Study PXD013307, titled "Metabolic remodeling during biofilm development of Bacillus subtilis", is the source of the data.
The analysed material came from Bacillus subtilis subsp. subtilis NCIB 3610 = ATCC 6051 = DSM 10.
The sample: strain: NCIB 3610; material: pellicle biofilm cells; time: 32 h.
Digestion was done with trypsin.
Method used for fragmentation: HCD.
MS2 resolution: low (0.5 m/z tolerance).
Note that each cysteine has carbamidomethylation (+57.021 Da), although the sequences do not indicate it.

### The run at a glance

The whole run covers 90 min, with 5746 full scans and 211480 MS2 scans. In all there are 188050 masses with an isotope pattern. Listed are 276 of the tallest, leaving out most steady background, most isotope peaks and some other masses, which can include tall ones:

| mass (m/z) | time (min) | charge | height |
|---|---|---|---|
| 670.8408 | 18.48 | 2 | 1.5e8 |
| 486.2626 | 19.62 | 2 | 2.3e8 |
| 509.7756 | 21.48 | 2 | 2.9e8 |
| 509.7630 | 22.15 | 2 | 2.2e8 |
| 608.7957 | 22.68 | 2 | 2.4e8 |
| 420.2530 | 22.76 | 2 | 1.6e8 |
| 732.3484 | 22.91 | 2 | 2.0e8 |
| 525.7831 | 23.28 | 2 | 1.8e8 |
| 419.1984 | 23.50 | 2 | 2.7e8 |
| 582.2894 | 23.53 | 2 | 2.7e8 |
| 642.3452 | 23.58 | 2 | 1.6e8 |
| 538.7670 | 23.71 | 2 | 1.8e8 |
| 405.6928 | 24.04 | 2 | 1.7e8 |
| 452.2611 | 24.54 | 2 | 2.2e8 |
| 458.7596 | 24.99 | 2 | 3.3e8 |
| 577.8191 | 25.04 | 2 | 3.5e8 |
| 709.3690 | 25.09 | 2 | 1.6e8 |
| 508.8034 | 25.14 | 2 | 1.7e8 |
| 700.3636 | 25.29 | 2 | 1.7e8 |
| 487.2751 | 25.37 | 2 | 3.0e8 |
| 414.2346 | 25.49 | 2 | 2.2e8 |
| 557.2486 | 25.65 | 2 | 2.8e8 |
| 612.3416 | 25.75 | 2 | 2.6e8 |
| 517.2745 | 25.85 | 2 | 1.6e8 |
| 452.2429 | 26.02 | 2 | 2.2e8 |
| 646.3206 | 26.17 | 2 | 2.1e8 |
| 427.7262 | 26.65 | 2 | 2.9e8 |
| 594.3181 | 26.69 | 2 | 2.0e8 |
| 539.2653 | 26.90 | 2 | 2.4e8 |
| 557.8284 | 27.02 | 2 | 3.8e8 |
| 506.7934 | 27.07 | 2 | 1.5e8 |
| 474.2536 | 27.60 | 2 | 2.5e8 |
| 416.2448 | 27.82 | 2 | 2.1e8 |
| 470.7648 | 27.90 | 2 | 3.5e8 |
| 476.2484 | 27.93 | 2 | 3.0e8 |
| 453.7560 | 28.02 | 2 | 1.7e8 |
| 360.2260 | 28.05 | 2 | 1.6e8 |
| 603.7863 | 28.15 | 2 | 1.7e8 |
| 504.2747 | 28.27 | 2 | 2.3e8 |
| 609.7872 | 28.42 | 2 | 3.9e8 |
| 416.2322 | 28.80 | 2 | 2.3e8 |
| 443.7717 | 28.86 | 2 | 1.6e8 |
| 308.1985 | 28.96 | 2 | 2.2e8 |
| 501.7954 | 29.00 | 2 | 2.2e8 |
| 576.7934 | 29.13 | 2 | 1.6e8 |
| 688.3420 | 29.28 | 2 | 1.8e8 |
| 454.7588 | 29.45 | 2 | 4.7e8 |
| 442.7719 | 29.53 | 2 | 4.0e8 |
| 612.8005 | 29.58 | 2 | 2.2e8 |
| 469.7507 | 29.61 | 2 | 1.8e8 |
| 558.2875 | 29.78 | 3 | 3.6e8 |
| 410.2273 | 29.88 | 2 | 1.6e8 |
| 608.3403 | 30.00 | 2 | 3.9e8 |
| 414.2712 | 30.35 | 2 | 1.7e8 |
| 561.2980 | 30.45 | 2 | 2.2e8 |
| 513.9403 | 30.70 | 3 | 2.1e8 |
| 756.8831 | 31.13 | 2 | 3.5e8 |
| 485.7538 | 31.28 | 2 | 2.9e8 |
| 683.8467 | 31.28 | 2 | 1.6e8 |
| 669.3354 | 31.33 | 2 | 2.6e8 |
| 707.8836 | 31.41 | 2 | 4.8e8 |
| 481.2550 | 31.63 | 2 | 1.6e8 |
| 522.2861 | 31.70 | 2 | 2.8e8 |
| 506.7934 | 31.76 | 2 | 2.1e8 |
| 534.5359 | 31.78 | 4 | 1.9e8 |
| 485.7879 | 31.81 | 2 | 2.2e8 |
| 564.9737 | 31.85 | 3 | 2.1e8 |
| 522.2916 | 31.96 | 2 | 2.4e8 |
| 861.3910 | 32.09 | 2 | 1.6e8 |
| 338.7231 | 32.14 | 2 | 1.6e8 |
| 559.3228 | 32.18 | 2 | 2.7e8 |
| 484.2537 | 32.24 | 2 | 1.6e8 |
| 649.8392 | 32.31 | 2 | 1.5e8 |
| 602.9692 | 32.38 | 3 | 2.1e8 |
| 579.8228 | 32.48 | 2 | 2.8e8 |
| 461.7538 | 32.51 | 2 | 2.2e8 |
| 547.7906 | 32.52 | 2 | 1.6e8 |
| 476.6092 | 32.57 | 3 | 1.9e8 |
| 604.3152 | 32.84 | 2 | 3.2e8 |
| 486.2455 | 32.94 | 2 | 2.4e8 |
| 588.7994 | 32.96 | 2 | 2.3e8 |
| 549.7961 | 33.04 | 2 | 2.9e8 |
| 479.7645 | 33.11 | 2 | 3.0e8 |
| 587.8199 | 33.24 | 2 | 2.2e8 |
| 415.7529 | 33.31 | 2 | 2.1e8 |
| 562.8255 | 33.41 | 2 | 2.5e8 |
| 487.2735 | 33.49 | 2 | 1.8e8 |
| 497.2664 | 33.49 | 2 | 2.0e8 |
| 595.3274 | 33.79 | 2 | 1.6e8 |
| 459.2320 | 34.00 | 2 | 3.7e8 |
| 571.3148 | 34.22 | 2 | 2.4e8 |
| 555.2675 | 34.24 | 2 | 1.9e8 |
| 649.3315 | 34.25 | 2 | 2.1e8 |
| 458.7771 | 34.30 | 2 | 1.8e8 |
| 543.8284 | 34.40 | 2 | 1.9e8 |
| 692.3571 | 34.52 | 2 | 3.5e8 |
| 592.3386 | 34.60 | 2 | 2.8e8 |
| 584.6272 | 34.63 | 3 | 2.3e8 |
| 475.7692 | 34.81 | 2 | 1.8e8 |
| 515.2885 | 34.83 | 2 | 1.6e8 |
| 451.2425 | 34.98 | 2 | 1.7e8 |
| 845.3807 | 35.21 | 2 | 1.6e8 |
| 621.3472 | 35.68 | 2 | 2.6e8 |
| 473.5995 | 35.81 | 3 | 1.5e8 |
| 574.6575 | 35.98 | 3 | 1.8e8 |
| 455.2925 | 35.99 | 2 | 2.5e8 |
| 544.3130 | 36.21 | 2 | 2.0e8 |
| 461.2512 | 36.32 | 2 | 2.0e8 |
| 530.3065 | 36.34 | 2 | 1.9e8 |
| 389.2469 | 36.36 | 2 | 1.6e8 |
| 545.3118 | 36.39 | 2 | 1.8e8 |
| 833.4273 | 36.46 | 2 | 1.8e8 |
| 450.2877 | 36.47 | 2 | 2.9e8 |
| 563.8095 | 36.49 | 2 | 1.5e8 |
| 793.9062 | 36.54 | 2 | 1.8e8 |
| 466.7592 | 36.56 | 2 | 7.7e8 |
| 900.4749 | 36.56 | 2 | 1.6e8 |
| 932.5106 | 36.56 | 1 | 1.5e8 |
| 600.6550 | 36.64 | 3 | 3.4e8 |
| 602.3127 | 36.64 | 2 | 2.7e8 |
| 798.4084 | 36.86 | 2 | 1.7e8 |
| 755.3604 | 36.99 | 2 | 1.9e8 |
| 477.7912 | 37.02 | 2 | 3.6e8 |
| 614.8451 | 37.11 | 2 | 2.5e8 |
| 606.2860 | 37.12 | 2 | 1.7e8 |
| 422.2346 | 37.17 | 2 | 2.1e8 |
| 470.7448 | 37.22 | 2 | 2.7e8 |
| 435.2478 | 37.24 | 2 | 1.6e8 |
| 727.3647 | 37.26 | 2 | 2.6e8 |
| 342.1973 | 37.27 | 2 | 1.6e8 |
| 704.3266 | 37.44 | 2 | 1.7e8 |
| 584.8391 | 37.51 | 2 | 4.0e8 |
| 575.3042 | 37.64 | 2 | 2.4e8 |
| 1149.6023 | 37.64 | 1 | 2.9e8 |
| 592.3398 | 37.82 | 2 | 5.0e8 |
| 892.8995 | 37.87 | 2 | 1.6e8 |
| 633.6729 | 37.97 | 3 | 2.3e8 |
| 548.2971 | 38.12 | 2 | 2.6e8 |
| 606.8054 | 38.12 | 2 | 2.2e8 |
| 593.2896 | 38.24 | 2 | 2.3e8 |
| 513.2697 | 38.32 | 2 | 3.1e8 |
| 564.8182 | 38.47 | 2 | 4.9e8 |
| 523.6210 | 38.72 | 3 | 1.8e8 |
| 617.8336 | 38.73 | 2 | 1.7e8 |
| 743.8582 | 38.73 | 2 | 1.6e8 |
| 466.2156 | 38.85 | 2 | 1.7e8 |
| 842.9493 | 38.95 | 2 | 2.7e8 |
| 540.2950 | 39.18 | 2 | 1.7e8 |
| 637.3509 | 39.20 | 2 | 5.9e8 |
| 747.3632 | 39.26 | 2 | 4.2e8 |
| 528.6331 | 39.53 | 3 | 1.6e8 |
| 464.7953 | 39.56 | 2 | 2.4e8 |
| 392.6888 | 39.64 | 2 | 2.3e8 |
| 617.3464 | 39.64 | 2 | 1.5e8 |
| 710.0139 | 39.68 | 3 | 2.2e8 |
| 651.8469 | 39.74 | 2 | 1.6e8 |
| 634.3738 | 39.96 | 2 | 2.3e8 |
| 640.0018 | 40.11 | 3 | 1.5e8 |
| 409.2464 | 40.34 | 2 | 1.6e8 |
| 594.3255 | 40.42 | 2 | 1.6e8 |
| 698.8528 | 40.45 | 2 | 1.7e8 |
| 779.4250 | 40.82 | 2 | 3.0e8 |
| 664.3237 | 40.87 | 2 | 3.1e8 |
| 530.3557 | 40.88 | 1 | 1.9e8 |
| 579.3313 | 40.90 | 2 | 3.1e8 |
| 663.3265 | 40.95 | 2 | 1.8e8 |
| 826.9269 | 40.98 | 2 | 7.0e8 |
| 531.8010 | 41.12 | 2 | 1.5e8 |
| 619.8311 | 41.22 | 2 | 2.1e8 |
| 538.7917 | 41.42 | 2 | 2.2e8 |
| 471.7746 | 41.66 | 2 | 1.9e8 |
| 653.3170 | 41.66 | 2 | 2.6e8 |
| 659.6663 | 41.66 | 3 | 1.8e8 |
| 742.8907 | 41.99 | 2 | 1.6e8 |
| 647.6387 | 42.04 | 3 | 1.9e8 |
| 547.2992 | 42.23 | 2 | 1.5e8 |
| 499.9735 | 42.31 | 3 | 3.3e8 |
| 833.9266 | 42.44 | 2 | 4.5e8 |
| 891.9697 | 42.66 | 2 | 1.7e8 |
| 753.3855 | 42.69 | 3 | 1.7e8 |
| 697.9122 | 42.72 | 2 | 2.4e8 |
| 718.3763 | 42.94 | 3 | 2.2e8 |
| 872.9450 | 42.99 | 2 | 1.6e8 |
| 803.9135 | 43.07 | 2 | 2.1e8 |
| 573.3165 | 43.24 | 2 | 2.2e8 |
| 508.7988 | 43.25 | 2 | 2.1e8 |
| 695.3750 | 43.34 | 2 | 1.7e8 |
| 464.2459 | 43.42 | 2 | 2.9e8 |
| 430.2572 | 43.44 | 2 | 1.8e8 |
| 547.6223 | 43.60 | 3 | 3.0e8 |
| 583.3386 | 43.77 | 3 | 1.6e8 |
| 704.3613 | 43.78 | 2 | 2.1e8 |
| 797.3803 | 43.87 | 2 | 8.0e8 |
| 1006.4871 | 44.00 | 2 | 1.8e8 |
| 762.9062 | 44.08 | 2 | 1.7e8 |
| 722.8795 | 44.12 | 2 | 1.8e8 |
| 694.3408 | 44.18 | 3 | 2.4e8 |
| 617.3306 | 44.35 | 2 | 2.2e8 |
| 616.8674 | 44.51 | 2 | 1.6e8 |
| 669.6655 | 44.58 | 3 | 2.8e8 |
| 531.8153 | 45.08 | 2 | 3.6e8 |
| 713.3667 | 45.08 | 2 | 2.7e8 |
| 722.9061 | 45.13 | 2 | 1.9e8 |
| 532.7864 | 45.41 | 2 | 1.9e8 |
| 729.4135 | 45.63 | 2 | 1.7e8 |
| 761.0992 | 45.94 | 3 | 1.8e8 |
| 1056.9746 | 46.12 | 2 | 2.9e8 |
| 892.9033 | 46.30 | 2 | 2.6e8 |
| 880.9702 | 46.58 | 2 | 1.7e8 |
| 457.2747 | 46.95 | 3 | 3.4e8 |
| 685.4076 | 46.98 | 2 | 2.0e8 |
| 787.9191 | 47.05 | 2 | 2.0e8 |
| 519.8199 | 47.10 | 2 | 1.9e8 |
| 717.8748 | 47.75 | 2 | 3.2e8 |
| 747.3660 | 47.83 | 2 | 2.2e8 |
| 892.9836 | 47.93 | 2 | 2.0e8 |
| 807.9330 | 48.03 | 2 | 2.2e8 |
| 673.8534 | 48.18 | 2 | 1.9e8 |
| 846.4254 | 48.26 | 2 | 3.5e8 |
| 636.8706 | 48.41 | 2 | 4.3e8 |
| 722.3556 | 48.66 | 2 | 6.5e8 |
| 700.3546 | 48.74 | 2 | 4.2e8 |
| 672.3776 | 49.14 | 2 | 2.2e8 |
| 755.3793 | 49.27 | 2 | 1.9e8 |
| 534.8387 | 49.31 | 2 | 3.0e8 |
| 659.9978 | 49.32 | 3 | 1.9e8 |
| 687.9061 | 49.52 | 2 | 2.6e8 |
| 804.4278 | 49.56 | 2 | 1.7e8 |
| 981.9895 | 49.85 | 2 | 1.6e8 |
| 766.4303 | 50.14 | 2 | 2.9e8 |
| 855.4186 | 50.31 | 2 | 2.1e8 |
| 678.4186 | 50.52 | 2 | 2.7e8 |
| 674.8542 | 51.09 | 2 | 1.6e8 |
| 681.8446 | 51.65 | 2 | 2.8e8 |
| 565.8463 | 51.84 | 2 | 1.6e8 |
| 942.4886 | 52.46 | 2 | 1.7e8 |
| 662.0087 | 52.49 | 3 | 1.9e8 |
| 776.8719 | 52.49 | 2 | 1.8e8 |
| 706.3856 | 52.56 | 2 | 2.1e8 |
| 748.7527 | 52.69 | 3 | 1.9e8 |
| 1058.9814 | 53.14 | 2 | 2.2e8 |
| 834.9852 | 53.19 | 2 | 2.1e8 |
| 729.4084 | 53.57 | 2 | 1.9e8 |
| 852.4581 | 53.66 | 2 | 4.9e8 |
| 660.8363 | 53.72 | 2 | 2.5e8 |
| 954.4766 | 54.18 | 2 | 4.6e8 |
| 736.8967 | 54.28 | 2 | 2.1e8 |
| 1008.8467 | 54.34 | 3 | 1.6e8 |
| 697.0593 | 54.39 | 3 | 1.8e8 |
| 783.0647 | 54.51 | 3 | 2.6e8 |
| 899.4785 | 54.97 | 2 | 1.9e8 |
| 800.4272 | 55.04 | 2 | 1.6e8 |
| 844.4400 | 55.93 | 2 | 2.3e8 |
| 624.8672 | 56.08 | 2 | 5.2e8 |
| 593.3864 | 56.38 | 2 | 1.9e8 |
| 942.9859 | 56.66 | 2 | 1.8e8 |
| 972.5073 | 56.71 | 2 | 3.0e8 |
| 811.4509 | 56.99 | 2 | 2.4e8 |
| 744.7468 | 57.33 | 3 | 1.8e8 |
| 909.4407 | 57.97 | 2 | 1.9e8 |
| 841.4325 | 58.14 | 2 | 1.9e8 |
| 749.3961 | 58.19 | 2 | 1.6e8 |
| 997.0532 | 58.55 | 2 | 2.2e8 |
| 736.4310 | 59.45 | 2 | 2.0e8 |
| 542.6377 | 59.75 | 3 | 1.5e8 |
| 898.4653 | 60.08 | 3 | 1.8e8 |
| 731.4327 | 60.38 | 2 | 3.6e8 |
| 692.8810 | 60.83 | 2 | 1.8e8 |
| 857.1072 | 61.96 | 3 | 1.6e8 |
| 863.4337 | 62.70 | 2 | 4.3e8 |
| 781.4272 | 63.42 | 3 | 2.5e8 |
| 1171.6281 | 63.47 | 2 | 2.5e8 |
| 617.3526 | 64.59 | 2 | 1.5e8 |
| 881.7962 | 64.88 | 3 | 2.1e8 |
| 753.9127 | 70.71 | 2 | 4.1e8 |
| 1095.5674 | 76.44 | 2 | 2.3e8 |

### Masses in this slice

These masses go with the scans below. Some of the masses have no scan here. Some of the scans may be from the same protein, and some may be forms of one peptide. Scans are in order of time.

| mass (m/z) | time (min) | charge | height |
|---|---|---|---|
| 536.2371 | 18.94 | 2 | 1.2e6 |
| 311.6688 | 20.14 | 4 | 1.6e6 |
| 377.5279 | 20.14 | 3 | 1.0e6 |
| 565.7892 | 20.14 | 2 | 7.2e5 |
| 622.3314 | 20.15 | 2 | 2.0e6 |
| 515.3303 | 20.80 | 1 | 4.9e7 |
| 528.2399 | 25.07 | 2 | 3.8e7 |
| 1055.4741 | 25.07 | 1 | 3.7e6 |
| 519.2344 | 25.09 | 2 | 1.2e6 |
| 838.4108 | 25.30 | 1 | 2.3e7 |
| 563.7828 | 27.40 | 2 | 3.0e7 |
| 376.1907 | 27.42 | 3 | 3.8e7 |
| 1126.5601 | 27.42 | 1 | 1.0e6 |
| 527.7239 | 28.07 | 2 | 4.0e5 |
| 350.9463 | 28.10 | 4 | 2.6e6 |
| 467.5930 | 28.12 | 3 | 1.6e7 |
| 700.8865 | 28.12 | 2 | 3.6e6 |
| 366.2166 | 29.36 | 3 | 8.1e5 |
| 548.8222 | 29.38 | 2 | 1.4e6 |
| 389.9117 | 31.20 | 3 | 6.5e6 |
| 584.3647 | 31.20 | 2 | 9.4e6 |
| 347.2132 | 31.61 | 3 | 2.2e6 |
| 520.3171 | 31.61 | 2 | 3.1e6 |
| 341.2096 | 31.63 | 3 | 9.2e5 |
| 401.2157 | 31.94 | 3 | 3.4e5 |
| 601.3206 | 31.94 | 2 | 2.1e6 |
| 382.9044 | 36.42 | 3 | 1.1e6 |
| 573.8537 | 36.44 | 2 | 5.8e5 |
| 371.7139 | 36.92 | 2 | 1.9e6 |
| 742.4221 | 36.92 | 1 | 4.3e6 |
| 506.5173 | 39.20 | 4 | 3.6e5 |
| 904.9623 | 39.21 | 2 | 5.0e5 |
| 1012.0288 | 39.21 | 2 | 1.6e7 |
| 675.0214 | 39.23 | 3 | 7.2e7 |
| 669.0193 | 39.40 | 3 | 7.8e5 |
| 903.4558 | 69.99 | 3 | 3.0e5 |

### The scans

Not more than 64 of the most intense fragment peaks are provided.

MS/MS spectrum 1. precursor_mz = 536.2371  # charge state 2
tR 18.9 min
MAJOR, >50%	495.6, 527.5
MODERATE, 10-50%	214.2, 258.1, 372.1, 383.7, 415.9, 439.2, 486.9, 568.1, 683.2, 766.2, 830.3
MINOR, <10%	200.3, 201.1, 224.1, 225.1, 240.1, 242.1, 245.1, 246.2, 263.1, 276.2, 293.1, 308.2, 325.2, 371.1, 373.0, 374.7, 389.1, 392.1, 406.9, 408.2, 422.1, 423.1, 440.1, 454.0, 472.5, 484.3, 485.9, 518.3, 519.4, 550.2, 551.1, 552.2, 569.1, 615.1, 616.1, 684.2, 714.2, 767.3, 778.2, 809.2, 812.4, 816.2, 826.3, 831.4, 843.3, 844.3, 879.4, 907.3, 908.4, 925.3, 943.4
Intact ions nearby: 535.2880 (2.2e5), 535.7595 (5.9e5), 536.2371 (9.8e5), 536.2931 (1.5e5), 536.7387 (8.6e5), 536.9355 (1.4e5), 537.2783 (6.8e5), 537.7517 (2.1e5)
Candidates:
- QLM(+15.99)DEYEK (0.99)
Identified fragments:
a(2)+: 214.2
b(2)-H2O+: 224.1
b(2)+: 242.1
y(2)-H2O+: 258.1
y(2)+: 276.2
b(3)-H2O+: 371.1
b(3)-NH3+: 372.1
b(3)-NH3+ 13C: 373.0
b(3)+: 389.1
y(6)++: 415.9
y(3)+: 439.2
y(3)+ 13C: 440.1
precursor-H2O++: 527.5
y(4)-H2O+: 550.2
y(4)+: 568.1
y(4)+ 13C: 569.1
y(5)+: 683.2
y(5)+ 13C: 684.2
b(6)-H2O+: 778.2
y(6)-H2O+: 812.4
y(6)+: 830.3
y(6)+ 13C: 831.4
b(7)-H2O+: 907.3
y(7)+: 943.4

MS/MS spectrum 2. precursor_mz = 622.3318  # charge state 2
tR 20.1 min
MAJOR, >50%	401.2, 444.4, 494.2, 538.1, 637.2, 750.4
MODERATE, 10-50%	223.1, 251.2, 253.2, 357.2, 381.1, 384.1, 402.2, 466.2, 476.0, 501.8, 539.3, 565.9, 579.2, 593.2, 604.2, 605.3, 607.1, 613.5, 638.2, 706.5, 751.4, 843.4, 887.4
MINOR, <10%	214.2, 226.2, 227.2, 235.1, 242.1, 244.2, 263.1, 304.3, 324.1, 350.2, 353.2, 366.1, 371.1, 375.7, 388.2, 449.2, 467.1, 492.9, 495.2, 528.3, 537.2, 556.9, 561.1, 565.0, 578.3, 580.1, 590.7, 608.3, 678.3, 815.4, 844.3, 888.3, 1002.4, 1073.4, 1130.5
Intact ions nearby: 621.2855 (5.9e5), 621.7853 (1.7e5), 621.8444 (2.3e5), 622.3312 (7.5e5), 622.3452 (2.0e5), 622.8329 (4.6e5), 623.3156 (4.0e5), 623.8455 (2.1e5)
Candidates:
- IGADHIVHPER (0.99)
Identified fragments:
a(3)+: 214.2
b(3)+: 242.1
b(4)+: 357.2
y(6)++: 375.7
y(3)-NH3+: 384.1
y(3)+: 401.2
y(3)+ 13C: 402.2
y(7)++: 444.4
a(5)+: 466.2
b(5)+: 494.2
b(5)+ 13C: 495.2
y(8)++: 501.8
y(9)-H2O++: 528.3
y(9)++: 537.2
y(4)+: 538.1
y(4)+ 13C: 539.3
y(10)++: 565.9
b(6)+: 607.1
b(6)+ 13C: 608.3
precursor-H2O++: 613.5
y(5)+: 637.2
y(5)+ 13C: 638.2
a(7)+: 678.3
y(6)+: 750.4
y(6)+ 13C: 751.4
a(8)+: 815.4
b(8)+: 843.4
b(8)+ 13C: 844.3
y(7)+: 887.4
y(7)+ 13C: 888.3
y(8)+: 1002.4
y(9)+: 1073.4
y(10)+: 1130.5

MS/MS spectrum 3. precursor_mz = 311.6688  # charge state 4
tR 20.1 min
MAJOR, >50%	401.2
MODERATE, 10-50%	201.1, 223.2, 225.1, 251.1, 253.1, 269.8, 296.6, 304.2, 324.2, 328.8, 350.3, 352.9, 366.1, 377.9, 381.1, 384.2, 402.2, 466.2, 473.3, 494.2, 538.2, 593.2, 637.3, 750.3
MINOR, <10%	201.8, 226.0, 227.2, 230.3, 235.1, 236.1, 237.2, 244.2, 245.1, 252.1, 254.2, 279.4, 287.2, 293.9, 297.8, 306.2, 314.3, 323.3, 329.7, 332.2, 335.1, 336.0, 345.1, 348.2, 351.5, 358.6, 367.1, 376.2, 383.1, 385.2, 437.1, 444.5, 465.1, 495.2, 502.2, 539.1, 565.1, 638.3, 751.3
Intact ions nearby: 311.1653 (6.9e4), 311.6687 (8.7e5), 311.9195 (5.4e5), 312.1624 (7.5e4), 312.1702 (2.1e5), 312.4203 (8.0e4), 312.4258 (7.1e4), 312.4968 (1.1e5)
Same neutral mass as scan 2, in a different charge state and at about the same time. The peaks in common include scan 2's b(5)+, y(3)+, y(4)+, y(5)+, y(6)+ and y(7)++.
Candidates:
- IGADHIVHPER (0.99)
Identified fragments:
y(3)++: 201.1
y(4)++: 269.8
y(2)+ or b(6)++: 304.2
y(3)-H2O+: 383.1
y(3)-NH3+: 384.2
y(3)-NH3+ 13C: 385.2
y(3)+: 401.2
y(3)+ 13C: 402.2
y(7)++: 444.5
b(5)+: 494.2
b(5)+ 13C: 495.2
y(4)+: 538.2
y(4)+ 13C: 539.1
y(5)+: 637.3
y(5)+ 13C: 638.3
y(6)+: 750.3
y(6)+ 13C: 751.3

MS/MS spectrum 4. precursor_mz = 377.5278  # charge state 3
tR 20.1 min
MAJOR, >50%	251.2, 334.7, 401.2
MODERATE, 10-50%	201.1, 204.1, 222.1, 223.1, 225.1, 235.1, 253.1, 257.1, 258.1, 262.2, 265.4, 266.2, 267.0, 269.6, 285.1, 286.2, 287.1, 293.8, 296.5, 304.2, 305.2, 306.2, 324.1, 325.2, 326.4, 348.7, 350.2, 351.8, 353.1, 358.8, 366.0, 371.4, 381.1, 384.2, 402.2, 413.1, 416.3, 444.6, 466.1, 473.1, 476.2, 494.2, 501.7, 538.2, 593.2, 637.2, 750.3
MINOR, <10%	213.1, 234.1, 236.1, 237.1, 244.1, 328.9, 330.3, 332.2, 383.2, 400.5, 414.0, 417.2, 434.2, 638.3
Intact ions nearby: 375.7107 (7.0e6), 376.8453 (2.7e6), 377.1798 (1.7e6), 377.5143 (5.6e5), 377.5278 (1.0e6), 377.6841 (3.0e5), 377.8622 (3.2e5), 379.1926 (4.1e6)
Compared with scan 3, this peptide measures about 113.08 Da lighter. The two peak together, so the shorter may have broken off the longer in the ion source. Shared peaks include that scan's y(3)+, y(3)++, y(4)+, y(5)+ and y(6)+. Moved by the same mass: that scan's b(5)+ to 381.1 (b(4)+ here).
Candidates:
- GADHIVHPER (0.99)
Identified fragments:
y(3)++: 201.1
b(3)+: 244.1
y(6)+++: 251.2
y(2)+: 304.2
b(7)++: 366.0
b(4)+: 381.1
y(3)-NH3+: 384.2
y(3)+: 401.2
y(3)+ 13C: 402.2
b(5)+: 494.2
y(8)++: 501.7
y(4)+: 538.2
b(6)+: 593.2
y(5)+: 637.2
y(5)+ 13C: 638.3
y(6)+: 750.3

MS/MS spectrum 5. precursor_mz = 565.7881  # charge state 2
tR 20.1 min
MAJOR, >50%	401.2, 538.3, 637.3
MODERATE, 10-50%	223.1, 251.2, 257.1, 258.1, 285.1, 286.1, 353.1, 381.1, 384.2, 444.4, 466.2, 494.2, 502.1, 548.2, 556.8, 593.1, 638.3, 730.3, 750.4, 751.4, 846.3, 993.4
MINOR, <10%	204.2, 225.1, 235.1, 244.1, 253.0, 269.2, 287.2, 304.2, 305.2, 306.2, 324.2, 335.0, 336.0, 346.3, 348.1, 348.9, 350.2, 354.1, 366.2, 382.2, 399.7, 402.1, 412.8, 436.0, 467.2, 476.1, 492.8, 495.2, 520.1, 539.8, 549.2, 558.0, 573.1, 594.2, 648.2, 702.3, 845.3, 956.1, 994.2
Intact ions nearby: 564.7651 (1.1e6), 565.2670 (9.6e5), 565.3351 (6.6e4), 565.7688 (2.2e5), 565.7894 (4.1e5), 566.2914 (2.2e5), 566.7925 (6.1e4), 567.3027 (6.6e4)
Same neutral mass as scan 4, in a different charge state and at about the same time. The peaks in common include scan 4's b(5)+, b(6)+, y(2)+, y(3)+, y(4)+, y(5)+, y(6)+ and y(8)++.
Candidates:
- GADHIVHPER (0.99)
Identified fragments:
b(3)+: 244.1
y(2)+: 304.2
a(4)+: 353.1
b(4)+: 381.1
b(4)+ 13C: 382.2
y(3)-NH3+: 384.2
y(3)+: 401.2
y(3)+ 13C: 402.1
y(7)++: 444.4
a(5)+: 466.2
y(8)-H2O++: 492.8
b(5)+: 494.2
b(5)+ 13C: 495.2
y(8)++: 502.1
y(4)+: 538.3
precursor-H2O++: 556.8
b(6)+: 593.1
b(6)+ 13C: 594.2
y(5)+: 637.3
y(5)+ 13C: 638.3
a(7)+: 702.3
b(7)+: 730.3
y(6)+: 750.4
y(6)+ 13C: 751.4

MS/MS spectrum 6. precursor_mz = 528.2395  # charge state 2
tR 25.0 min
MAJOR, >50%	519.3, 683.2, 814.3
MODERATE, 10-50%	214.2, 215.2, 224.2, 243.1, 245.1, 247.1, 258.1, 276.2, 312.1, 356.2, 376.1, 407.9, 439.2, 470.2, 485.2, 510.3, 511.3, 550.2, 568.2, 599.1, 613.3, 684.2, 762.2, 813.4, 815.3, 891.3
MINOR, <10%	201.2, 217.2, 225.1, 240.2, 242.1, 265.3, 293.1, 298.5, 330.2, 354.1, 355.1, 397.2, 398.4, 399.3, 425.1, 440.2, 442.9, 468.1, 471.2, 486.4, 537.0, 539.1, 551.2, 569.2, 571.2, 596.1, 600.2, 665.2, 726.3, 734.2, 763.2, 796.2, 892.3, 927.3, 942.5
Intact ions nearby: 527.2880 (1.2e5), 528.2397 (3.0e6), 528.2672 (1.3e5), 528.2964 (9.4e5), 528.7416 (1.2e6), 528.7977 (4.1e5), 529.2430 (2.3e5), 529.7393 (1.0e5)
Compared with scan 1, this peptide measures about 16.00 Da lighter. Shared peaks include scan 1's b(2)+, y(2)+, y(3)+, y(4)+ and y(5)+. Shifted by that mass, divided by the ion's charge: that scan's y(6)+ to 814.3, y(6)++ to 407.9, y(7)+ to 927.3.
Candidates:
- QLMDEYEK (0.99)
Identified fragments:
a(2)+: 214.2
b(2)-H2O+: 224.2
b(2)+: 242.1
y(2)-H2O+: 258.1
y(2)+: 276.2
b(3)-H2O+: 355.1
b(3)-NH3+: 356.2
y(6)++: 407.9
y(3)+: 439.2
y(3)+ 13C: 440.2
b(4)-H2O+: 470.2
precursor-H2O++: 519.3
y(4)-H2O+: 550.2
y(4)+: 568.2
y(4)+ 13C: 569.2
b(5)-H2O+: 599.1
y(5)+: 683.2
y(5)+ 13C: 684.2
b(6)-H2O+: 762.2
y(6)-H2O+: 796.2
y(6)+: 814.3
y(6)+ 13C: 815.3
b(7)-H2O+: 891.3
y(7)+: 927.3

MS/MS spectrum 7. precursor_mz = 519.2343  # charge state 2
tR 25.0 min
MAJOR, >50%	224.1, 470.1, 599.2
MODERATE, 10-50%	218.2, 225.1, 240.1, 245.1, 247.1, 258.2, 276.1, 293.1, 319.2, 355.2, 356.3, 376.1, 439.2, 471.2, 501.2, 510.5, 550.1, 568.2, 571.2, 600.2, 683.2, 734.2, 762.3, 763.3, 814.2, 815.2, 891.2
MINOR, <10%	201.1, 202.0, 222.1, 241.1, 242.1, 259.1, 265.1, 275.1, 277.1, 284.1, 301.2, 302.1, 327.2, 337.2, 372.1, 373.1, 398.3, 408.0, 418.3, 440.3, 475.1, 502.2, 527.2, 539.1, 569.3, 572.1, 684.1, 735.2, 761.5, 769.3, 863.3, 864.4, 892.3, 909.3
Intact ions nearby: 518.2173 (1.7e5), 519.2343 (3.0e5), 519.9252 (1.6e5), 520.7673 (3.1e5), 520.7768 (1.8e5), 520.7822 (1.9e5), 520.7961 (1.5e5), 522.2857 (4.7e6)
Candidates:
- QLMDEYE(-18.01)K (0.45)
- QLMD(-18.01)EYEK (0.20)
- QLMDE(-18.01)YEK (0.15)
Localization is not certain.
Identified fragments, taking the likeliest candidate:
b(2)-H2O+: 224.1
y(2)-H2O+: 240.1
y(2)+: 258.2
b(3)-H2O+: 355.2
b(3)-H2O+ 13C: 356.3
b(4)-H2O+: 470.1
b(4)-H2O+ 13C: 471.2
y(4)+: 550.1
b(5)-H2O+: 599.2
b(5)-H2O+ 13C: 600.2
b(6)-H2O+: 762.3
b(6)-H2O+ 13C: 763.3
a(7)+: 863.3
b(7)+: 891.2
y(7)+: 909.3

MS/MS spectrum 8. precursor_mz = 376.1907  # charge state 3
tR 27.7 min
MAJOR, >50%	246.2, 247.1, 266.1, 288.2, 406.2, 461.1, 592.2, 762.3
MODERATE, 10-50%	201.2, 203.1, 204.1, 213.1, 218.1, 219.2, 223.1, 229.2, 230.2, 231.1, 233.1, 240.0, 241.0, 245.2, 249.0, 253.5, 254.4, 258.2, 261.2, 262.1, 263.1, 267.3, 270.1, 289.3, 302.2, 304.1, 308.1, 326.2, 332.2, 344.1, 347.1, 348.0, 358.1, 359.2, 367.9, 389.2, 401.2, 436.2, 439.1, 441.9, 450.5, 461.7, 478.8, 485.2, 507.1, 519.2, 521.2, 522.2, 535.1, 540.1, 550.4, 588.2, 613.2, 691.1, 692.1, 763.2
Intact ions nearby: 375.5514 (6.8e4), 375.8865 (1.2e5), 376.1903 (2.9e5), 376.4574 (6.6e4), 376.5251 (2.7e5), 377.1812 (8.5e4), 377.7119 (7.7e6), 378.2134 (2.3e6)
Candidates:
- GLGHAVWCAR (0.99)
Identified fragments:
y(2)+: 246.2
y(3)+: 406.2
b(5)+: 436.2
y(7)++: 450.5
y(8)++: 478.8
y(4)+: 592.2
y(6)+: 762.3
y(6)+ 13C: 763.2

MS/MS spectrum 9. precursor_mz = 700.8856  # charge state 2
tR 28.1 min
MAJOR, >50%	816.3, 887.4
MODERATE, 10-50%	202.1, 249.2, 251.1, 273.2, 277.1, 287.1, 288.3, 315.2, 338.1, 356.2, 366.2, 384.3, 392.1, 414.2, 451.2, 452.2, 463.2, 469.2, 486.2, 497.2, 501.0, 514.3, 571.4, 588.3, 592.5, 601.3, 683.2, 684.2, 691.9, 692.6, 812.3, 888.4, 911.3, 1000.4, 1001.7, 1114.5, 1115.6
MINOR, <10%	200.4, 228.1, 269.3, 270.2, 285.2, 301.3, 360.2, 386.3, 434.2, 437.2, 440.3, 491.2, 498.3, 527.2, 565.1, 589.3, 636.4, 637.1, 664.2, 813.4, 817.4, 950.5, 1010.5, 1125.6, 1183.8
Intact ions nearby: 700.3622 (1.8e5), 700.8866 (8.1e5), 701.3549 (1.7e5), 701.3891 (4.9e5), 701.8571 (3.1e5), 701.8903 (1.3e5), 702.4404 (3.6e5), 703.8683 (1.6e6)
Candidates:
- KASNLADIHYIR (0.99)
Identified fragments:
b(3)-H2O+: 269.3
b(3)+: 287.1
y(2)+: 288.3
y(3)+: 451.2
a(5)+: 486.2
b(5)-NH3+: 497.2
b(5)+: 514.3
y(4)+: 588.3
y(4)+ 13C: 589.3
y(10)++: 601.3
b(7)-NH3+ or y(5)-H2O+: 683.2
precursor-H2O++: 691.9
b(8)+: 813.4
y(6)+: 816.3
y(6)+ 13C: 817.4
y(7)+: 887.4
y(7)+ 13C: 888.4
b(9)+: 950.5
y(8)+: 1000.4
y(9)+: 1114.5
y(9)+ 13C: 1115.6

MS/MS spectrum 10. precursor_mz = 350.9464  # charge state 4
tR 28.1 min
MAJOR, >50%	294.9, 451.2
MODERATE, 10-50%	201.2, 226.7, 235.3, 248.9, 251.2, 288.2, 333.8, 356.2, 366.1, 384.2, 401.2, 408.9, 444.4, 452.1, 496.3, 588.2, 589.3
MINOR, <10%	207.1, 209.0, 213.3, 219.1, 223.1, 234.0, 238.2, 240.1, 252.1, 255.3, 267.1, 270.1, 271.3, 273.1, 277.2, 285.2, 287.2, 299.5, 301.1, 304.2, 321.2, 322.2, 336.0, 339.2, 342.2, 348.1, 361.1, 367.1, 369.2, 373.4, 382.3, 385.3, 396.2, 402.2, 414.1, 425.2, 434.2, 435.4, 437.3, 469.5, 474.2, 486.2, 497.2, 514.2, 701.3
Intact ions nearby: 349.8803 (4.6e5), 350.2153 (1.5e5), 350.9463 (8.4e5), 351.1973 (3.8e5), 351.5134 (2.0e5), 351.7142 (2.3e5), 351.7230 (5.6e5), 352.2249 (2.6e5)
Same neutral mass as scan 9, in a different charge state and at about the same time. The peaks in common include scan 9's b(3)+, b(5)+, y(2)+, y(3)+ and y(4)+.
Candidates:
- KASNLADIHYIR (0.99)
Identified fragments:
b(4)++: 201.2
b(3)+: 287.2
y(2)+: 288.2
y(4)++: 294.9
b(4)-NH3+: 384.2
b(4)-NH3+ 13C: 385.3
b(4)+: 401.2
b(4)+ 13C: 402.2
y(6)++: 408.9
y(11)+++: 425.2
y(7)++: 444.4
y(3)+: 451.2
y(3)+ 13C: 452.1
b(5)-H2O+: 496.3
b(5)+: 514.2
y(4)+: 588.2
y(4)+ 13C: 589.3
y(5)+: 701.3

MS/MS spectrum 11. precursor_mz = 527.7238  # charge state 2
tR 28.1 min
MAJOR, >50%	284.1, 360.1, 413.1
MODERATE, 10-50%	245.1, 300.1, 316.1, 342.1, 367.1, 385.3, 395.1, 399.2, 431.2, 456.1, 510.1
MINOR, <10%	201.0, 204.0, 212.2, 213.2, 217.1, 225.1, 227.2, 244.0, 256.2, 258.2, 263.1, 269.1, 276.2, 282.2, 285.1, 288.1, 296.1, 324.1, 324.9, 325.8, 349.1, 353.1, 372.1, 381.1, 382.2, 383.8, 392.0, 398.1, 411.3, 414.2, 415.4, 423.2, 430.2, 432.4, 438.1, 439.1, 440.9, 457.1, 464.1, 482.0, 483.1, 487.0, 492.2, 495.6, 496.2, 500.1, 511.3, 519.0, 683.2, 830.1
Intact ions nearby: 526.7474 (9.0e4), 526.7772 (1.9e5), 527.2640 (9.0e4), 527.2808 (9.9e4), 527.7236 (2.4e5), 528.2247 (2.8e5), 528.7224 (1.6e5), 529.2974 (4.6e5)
Against scan 1, the neutral mass is about 17.03 Da lighter. Recurring here: scan 1's y(3)+ and y(5)+. Moved by the same mass: that scan's b(2)+ to 225.1, b(3)+ to 372.1.
Candidates:
- (-17.03)-QLM(+15.99)DEYEK (0.90)
Identified fragments:
b(2)+: 225.1
y(5)++: 342.1
b(3)+: 372.1
y(3)+: 439.1
y(5)+: 683.2

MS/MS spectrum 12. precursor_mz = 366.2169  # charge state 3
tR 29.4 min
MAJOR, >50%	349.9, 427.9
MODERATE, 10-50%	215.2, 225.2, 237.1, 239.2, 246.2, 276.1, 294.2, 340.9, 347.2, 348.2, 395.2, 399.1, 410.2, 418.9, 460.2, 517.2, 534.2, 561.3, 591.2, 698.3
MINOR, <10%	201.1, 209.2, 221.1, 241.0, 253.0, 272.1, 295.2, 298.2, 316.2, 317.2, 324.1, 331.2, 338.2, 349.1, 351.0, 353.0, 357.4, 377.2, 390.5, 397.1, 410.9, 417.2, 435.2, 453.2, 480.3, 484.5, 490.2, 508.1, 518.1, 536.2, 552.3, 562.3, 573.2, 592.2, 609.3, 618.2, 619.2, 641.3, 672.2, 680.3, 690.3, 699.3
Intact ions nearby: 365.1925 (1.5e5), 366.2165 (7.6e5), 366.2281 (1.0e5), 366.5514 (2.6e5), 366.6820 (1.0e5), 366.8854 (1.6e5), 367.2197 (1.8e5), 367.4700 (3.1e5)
Candidates:
- ELGVHTITVK (0.99)
Identified fragments:
a(2)+: 215.2
y(2)+: 246.2
y(6)-H2O++: 340.9
y(3)+: 347.2
y(6)++: 349.9
b(4)+ or y(7)++: 399.1
y(8)++: 427.9
y(4)+: 460.2
b(5)+: 536.2
y(5)+: 561.3
y(5)+ 13C: 562.3
y(6)+: 698.3
y(6)+ 13C: 699.3

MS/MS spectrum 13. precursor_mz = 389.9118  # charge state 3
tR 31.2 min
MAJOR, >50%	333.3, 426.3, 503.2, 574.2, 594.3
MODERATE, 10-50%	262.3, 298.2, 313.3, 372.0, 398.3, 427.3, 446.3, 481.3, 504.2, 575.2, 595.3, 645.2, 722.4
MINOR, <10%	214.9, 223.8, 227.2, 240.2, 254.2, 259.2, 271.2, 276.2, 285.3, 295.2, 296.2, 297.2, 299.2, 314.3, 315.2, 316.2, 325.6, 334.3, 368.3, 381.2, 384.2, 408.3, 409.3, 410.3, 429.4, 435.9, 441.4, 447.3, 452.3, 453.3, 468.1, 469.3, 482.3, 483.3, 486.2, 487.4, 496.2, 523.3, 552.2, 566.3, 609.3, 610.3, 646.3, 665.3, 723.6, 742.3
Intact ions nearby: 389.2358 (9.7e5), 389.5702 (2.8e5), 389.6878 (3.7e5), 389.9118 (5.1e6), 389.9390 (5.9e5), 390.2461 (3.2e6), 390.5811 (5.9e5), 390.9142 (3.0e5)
Candidates:
- KAIIPAAGLGTR (0.99)
Identified fragments:
b(5)++: 262.3
y(2)+: 276.2
b(6)++: 298.2
y(3)-NH3+: 316.2
b(7)++ or y(3)+: 333.3
y(8)++: 372.0
b(4)+: 426.3
b(4)+ 13C: 427.3
y(4)+: 446.3
y(4)+ 13C: 447.3
y(5)-NH3+: 486.2
y(5)+: 503.2
y(5)+ 13C: 504.2
b(5)+: 523.3
y(6)+: 574.2
y(6)+ 13C: 575.2
b(6)+: 594.3
b(6)+ 13C: 595.3
y(7)+: 645.2
y(7)+ 13C: 646.3
b(7)+: 665.3
b(8)+: 722.4
y(8)+: 742.3

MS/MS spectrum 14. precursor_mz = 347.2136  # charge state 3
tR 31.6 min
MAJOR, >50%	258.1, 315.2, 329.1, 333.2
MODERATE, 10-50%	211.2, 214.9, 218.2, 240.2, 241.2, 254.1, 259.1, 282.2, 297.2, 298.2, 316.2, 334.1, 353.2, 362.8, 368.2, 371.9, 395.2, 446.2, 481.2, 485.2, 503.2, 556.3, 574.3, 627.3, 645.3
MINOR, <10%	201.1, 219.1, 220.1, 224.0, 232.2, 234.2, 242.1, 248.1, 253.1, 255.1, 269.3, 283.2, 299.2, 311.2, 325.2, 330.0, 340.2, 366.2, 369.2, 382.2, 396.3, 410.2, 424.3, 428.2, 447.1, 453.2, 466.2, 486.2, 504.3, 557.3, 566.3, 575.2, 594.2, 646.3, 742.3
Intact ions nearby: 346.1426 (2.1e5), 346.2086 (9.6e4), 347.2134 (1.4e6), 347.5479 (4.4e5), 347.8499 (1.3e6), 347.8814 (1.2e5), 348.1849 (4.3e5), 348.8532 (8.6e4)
Against scan 13, the neutral mass is about 128.09 Da lighter. Shared peaks include scan 13's y(4)+, y(5)+, y(6)+, y(7)+, y(8)+ and y(8)++. Shifted by that mass: that scan's b(4)+ to 298.2 (b(3)+ here), b(5)+ to 395.2 (b(4)+ here), b(6)+ to 466.2 (b(5)+ here), b(8)+ to 594.2 (b(7)+ here).
Candidates:
- AIIPAAGLGTR (0.99)
Identified fragments:
y(2)-H2O+: 258.1
b(6)++: 269.3
b(3)+: 298.2
y(3)-H2O+: 315.2
y(3)+: 333.2
y(8)-H2O++: 362.8
y(8)++: 371.9
b(4)+: 395.2
y(9)++ or y(4)-H2O+: 428.2
y(4)+: 446.2
y(4)+ 13C: 447.1
b(5)+: 466.2
y(10)++ or y(5)-H2O+: 485.2
y(5)+: 503.2
y(5)+ 13C: 504.3
y(6)-H2O+: 556.3
y(6)-H2O+ 13C: 557.3
y(6)+: 574.3
y(6)+ 13C: 575.2
b(7)+: 594.2
y(7)-H2O+: 627.3
y(7)+: 645.3
y(7)+ 13C: 646.3
y(8)+: 742.3

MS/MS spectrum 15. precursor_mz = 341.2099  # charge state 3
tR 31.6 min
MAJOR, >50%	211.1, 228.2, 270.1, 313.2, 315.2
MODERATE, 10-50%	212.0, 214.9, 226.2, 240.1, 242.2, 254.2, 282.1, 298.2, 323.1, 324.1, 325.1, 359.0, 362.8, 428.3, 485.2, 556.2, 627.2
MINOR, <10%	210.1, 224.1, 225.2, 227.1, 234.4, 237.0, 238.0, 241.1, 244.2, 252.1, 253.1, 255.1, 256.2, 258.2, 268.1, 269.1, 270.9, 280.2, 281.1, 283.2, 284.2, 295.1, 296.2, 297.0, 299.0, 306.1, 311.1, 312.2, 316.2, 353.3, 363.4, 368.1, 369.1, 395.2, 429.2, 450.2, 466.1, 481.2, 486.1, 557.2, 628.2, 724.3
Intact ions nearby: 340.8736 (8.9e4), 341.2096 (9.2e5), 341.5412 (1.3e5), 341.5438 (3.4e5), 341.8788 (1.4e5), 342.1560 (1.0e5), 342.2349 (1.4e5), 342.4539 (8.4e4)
Candidates: unknown

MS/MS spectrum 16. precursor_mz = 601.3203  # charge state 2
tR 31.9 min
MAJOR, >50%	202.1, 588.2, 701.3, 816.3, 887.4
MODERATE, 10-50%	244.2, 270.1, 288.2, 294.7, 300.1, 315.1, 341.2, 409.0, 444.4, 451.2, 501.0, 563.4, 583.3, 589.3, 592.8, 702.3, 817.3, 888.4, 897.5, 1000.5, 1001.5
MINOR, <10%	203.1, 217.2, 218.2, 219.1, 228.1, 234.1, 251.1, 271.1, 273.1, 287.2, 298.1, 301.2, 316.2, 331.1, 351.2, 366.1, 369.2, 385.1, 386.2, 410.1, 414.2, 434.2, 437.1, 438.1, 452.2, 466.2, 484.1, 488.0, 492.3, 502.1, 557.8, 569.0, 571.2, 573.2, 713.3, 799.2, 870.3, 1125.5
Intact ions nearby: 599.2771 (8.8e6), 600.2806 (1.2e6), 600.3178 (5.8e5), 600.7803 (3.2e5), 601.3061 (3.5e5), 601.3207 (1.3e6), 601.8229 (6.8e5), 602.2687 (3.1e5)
Against scan 10, this peptide measures about 199.13 Da lighter. Shared peaks include that scan's y(2)+, y(3)+, y(4)+, y(5)+, y(6)++ and y(7)++. Moved by the same mass: that scan's b(4)+ to 202.1 (b(2)+ here), b(5)+ to 315.1 (b(3)+ here).
Candidates:
- SNLADIHYIR (0.99)
Identified fragments:
b(2)+: 202.1
y(2)-H2O+: 270.1
a(3)+: 287.2
y(2)+: 288.2
b(3)-NH3+: 298.1
b(3)+: 315.1
y(5)++: 351.2
b(4)-NH3+: 369.2
b(4)+: 386.2
y(6)++: 409.0
y(3)-NH3+: 434.2
y(7)++: 444.4
y(3)+: 451.2
y(3)+ 13C: 452.2
b(5)-NH3+: 484.1
y(8)++: 501.0
y(9)++: 557.8
y(4)-NH3+: 571.2
y(4)+: 588.2
y(4)+ 13C: 589.3
y(5)+: 701.3
y(5)+ 13C: 702.3
y(6)-NH3+: 799.2
y(6)+: 816.3
y(6)+ 13C: 817.3
y(7)-NH3+: 870.3
y(7)+: 887.4
y(7)+ 13C: 888.4
y(8)+: 1000.5
y(8)+ 13C: 1001.5

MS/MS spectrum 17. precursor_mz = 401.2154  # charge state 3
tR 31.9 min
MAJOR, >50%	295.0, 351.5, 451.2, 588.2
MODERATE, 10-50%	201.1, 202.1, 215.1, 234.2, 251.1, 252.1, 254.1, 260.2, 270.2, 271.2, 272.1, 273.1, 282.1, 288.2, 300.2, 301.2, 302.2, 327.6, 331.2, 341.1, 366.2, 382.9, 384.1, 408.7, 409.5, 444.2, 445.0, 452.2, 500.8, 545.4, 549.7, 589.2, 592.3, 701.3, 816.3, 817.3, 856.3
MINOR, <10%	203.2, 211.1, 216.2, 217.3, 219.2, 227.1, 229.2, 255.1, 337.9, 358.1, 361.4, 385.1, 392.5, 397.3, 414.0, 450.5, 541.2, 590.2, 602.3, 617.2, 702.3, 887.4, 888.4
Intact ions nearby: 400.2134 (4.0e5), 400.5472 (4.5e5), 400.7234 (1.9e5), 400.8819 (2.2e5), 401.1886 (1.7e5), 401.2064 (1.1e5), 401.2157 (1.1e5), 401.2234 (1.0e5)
The same neutral mass as scan 16, at another charge and at about the same time. Recurring here: scan 16's y(4)+, y(5)+, y(5)++, y(6)+, y(6)++, y(7)+, y(7)++ and y(8)++.
Candidates:
- SNLADIHYIR (0.99)
Identified fragments:
b(2)+: 202.1
b(5)++: 251.1
y(2)-H2O+: 270.2
y(2)+: 288.2
y(5)++: 351.5
y(6)++: 408.7
y(7)++: 444.2
y(3)+: 451.2
y(3)+ 13C: 452.2
y(8)++: 500.8
y(4)+: 588.2
y(5)+: 701.3
y(5)+ 13C: 702.3
y(6)+: 816.3
y(7)+: 887.4

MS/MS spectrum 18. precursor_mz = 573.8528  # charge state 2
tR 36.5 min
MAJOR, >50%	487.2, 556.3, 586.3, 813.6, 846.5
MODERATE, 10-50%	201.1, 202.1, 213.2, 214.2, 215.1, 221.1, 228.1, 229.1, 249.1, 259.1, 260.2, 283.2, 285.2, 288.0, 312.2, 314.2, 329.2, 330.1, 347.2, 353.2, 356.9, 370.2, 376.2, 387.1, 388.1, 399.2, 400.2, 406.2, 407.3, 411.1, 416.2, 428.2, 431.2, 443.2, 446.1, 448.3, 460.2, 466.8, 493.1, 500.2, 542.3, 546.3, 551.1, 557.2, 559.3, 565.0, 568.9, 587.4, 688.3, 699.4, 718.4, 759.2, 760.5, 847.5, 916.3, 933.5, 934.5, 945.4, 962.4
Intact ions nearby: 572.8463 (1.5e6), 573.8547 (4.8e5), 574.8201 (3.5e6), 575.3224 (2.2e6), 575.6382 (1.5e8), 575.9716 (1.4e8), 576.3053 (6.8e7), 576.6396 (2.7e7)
Candidates:
- YGINIVAIKR (0.98)
Identified fragments:
b(2)+: 221.1
y(3)-NH3+: 399.2
y(7)++: 407.3
y(3)+: 416.2
b(4)-NH3+: 431.2
y(4)+: 487.2
precursor-H2O++: 565.0
y(5)+: 586.3
y(5)+ 13C: 587.4
y(6)+: 699.4
y(7)+: 813.6

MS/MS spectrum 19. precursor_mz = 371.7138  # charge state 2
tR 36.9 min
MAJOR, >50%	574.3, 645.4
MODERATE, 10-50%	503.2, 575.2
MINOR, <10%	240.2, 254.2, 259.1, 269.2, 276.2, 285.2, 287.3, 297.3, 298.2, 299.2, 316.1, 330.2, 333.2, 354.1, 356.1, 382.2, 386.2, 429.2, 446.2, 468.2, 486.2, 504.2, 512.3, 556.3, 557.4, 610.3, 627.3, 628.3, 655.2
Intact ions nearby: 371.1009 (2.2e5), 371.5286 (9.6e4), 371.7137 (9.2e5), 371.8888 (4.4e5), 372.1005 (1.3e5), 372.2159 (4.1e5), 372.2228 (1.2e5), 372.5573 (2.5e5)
Against scan 14, the neutral mass is about 297.21 Da lighter. The peaks in common include scan 14's y(3)+, y(4)+, y(5)+, y(6)+ and y(7)+. Shifted by that mass: scan 14's b(7)+ to 297.3 (b(4)+ here).
Candidates:
- PAAGLGTR (0.99)
Identified fragments:
b(3)+: 240.2
y(2)-NH3+: 259.1
b(4)+: 297.3
y(3)-NH3+: 316.1
y(3)+: 333.2
a(5)+: 382.2
y(4)+: 446.2
y(5)-NH3+: 486.2
y(5)+: 503.2
y(5)+ 13C: 504.2
y(6)-NH3+: 557.4
y(6)+: 574.3
y(6)+ 13C: 575.2
y(7)+: 645.4

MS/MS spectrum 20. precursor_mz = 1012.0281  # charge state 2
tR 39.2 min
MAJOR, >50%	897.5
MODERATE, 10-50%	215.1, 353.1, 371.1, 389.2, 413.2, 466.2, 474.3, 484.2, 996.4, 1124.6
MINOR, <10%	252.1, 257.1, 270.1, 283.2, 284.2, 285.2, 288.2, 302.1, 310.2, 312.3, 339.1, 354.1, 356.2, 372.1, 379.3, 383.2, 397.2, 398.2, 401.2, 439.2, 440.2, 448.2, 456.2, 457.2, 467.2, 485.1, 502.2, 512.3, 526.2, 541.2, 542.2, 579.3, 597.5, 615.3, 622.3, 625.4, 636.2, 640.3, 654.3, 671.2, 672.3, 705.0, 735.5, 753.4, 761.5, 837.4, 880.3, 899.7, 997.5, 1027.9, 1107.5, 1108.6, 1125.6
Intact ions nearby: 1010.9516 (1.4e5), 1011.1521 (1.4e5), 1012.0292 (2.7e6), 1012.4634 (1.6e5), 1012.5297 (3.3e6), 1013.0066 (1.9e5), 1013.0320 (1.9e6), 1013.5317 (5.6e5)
Candidates:
- TLSSIIGVQQVPEEETHR (0.99)
Identified fragments:
b(2)+: 215.1
b(3)-H2O+: 284.2
b(3)+: 302.1
y(2)+: 312.3
b(4)-H2O+: 371.1
b(4)-H2O+ 13C: 372.1
b(4)+: 389.2
y(3)+: 413.2
a(5)+: 474.3
b(5)-H2O+: 484.2
b(5)-H2O+ 13C: 485.1
b(5)+: 502.2
y(4)+: 542.2
b(6)-H2O+: 597.5
b(6)+: 615.3
y(5)+: 671.2
b(8)-H2O+: 753.4
y(7)-NH3+: 880.3
y(7)+: 897.5
b(9)+: 899.7
y(8)+: 996.4
y(8)+ 13C: 997.5
y(9)-NH3+: 1107.5
y(9)+: 1124.6
y(9)+ 13C: 1125.6

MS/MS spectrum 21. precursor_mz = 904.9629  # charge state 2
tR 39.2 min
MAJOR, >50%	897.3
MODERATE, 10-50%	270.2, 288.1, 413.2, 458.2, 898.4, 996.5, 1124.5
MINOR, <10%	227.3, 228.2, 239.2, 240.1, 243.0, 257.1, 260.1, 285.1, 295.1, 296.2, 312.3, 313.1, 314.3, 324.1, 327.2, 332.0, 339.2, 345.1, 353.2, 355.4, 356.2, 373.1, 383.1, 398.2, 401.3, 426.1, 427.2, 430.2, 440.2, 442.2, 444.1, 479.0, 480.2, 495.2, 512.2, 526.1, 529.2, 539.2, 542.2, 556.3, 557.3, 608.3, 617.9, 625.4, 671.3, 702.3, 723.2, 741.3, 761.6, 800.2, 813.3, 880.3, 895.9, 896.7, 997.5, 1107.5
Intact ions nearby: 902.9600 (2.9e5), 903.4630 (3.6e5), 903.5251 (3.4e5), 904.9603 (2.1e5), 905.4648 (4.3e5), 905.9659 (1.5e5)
Against scan 20, this peptide measures about 214.13 Da lighter. The two peak together, so the shorter may have broken off the longer in the ion source. Shared peaks include scan 20's y(2)+, y(3)+, y(4)+, y(5)+, y(7)+, y(8)+ and y(9)+. Shifted by that mass: that scan's b(5)+ to 288.1 (b(3)+ here), b(6)+ to 401.3 (b(4)+ here).
Candidates:
- SSIIGVQQVPEEETHR (0.99)
Identified fragments:
a(3)+: 260.1
b(3)-H2O+: 270.2
b(3)+: 288.1
y(2)-NH3+: 295.1
y(2)+: 312.3
b(4)-H2O+: 383.1
b(4)+: 401.3
y(3)+: 413.2
a(5)+: 430.2
b(5)-H2O+: 440.2
b(5)+: 458.2
a(6)+: 529.2
b(6)-H2O+: 539.2
y(4)+: 542.2
b(6)+: 557.3
y(5)+: 671.3
y(7)-NH3+: 880.3
precursor-H2O++: 895.9
y(7)+: 897.3
y(7)+ 13C: 898.4
y(8)+: 996.5
y(8)+ 13C: 997.5
y(9)-NH3+: 1107.5
y(9)+: 1124.5

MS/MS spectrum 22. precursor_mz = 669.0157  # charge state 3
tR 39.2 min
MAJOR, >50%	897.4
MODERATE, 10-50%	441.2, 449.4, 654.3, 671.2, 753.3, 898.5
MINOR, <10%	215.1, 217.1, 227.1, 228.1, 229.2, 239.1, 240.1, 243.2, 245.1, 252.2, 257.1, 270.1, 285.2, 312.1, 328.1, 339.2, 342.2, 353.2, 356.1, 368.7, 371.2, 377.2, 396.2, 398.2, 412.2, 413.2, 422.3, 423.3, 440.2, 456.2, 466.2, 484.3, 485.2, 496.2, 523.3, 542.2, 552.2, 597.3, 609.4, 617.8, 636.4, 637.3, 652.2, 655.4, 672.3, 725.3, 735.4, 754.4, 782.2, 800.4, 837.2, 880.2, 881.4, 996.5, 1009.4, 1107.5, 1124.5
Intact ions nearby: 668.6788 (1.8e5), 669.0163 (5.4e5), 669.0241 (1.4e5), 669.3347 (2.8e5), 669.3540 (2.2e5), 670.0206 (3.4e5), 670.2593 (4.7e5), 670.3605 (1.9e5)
Candidates:
- TLSS(-18.01)IIGVQQVPEEETHR (0.45)
- TLS(-18.01)SIIGVQQVPEEETHR (0.35)
- T(-18.01)LSSIIGVQQVPEEETHR (0.05)
Localization is not certain.
Identified fragments, taking the likeliest candidate:
b(2)+: 215.1
y(2)+: 312.1
b(4)-H2O+: 353.2
b(4)+: 371.2
y(3)+: 413.2
b(9)++: 441.2
y(7)++: 449.4
b(5)-H2O+: 466.2
b(5)+: 484.3
y(4)+: 542.2
b(6)+: 597.3
b(7)-H2O+: 636.4
b(7)+: 654.3
b(7)+ 13C: 655.4
y(5)+: 671.2
y(5)+ 13C: 672.3
b(8)-H2O+: 735.4
b(8)+: 753.3
b(8)+ 13C: 754.4
y(6)-H2O+: 782.2
y(6)+: 800.4
b(9)+: 881.4
y(7)+: 897.4
y(7)+ 13C: 898.5
y(8)+: 996.5
y(9)+: 1124.5

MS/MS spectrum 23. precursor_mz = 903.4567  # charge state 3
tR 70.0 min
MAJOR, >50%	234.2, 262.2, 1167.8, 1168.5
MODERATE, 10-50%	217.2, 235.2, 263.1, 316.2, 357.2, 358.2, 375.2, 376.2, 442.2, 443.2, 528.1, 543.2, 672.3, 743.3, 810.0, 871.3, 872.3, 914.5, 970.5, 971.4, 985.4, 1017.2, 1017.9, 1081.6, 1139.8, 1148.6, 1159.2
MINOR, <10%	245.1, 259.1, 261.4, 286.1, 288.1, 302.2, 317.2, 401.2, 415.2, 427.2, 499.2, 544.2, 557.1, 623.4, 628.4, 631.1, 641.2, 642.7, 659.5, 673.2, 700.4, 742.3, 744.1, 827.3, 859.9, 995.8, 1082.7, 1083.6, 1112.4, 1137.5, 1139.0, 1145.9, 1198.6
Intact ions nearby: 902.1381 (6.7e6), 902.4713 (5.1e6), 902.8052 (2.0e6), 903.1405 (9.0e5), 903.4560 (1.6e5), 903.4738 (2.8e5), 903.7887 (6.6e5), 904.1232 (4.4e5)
Candidates: none found

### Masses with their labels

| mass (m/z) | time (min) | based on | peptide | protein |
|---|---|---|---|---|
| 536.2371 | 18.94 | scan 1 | QLM(+15.99)DEYEK | gtaB |
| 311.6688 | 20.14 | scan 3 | IGADHIVHPER | ktrC |
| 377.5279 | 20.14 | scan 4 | GADHIVHPER | ktrC |
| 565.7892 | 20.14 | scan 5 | GADHIVHPER | ktrC |
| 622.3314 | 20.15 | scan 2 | IGADHIVHPER | ktrC |
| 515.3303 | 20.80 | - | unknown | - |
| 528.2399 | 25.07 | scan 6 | QLMDEYEK | gtaB |
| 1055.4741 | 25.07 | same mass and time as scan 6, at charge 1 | QLMDEYEK | gtaB |
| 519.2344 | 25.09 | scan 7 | QLMDEYE(-18.01)K (only a guess) | gtaB, if the peptide is right |
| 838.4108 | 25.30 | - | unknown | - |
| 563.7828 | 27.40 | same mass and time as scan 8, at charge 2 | GLGHAVWCAR | gtaB |
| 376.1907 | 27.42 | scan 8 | GLGHAVWCAR | gtaB |
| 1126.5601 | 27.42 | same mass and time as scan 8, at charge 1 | GLGHAVWCAR | gtaB |
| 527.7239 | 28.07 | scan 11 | (-17.03)-QLM(+15.99)DEYEK | gtaB |
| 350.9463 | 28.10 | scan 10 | KASNLADIHYIR | gtaB |
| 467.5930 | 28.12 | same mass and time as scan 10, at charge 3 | KASNLADIHYIR | gtaB |
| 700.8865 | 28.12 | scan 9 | KASNLADIHYIR | gtaB |
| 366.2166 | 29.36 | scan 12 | ELGVHTITVK | ktrC |
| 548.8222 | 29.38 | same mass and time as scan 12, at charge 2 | ELGVHTITVK | ktrC |
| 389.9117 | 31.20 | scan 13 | KAIIPAAGLGTR | gtaB |
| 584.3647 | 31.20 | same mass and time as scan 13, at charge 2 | KAIIPAAGLGTR | gtaB |
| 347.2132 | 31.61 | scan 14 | AIIPAAGLGTR | gtaB |
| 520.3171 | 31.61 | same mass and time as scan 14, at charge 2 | AIIPAAGLGTR | gtaB |
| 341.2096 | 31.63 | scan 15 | unknown | - |
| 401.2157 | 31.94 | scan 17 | SNLADIHYIR | gtaB |
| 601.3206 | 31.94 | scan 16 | SNLADIHYIR | gtaB |
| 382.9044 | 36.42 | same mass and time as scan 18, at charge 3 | YGINIVAIKR | ktrC |
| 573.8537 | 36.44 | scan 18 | YGINIVAIKR | ktrC |
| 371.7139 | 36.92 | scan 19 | PAAGLGTR | gtaB (or a close relative) |
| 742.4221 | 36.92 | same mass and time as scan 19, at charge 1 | PAAGLGTR | gtaB (or a close relative) |
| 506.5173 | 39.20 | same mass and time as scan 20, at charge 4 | TLSSIIGVQQVPEEETHR | gtaB |
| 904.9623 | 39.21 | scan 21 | SSIIGVQQVPEEETHR | gtaB |
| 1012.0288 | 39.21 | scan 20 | TLSSIIGVQQVPEEETHR | gtaB |
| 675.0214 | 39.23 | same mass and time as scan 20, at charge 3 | TLSSIIGVQQVPEEETHR | gtaB |
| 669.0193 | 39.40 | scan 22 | TLSS(-18.01)IIGVQQVPEEETHR (site uncertain) | gtaB |
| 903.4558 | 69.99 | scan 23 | unknown | - |

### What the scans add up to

- Scans 1, 6, 8, 9, 10, 11, 13, 14, 16, 17, 19, 20, 21 and 22: 9 peptides of UTP--glucose-1-phosphate uridylyltransferase (gtaB, Q05852). These scans cover residues 6-17, 92-103, 109-118 and 144-169 of its 292 residues. 1 of the peptides could also come from a close relative. Scan 7 may belong here too.
- Scans 2, 3, 4, 5, 12 and 18: 4 peptides of Ktr system potassium uptake protein C (ktrC, P39760). These scans cover residues 90-99, 112-122 and 172-181 of its 221 residues.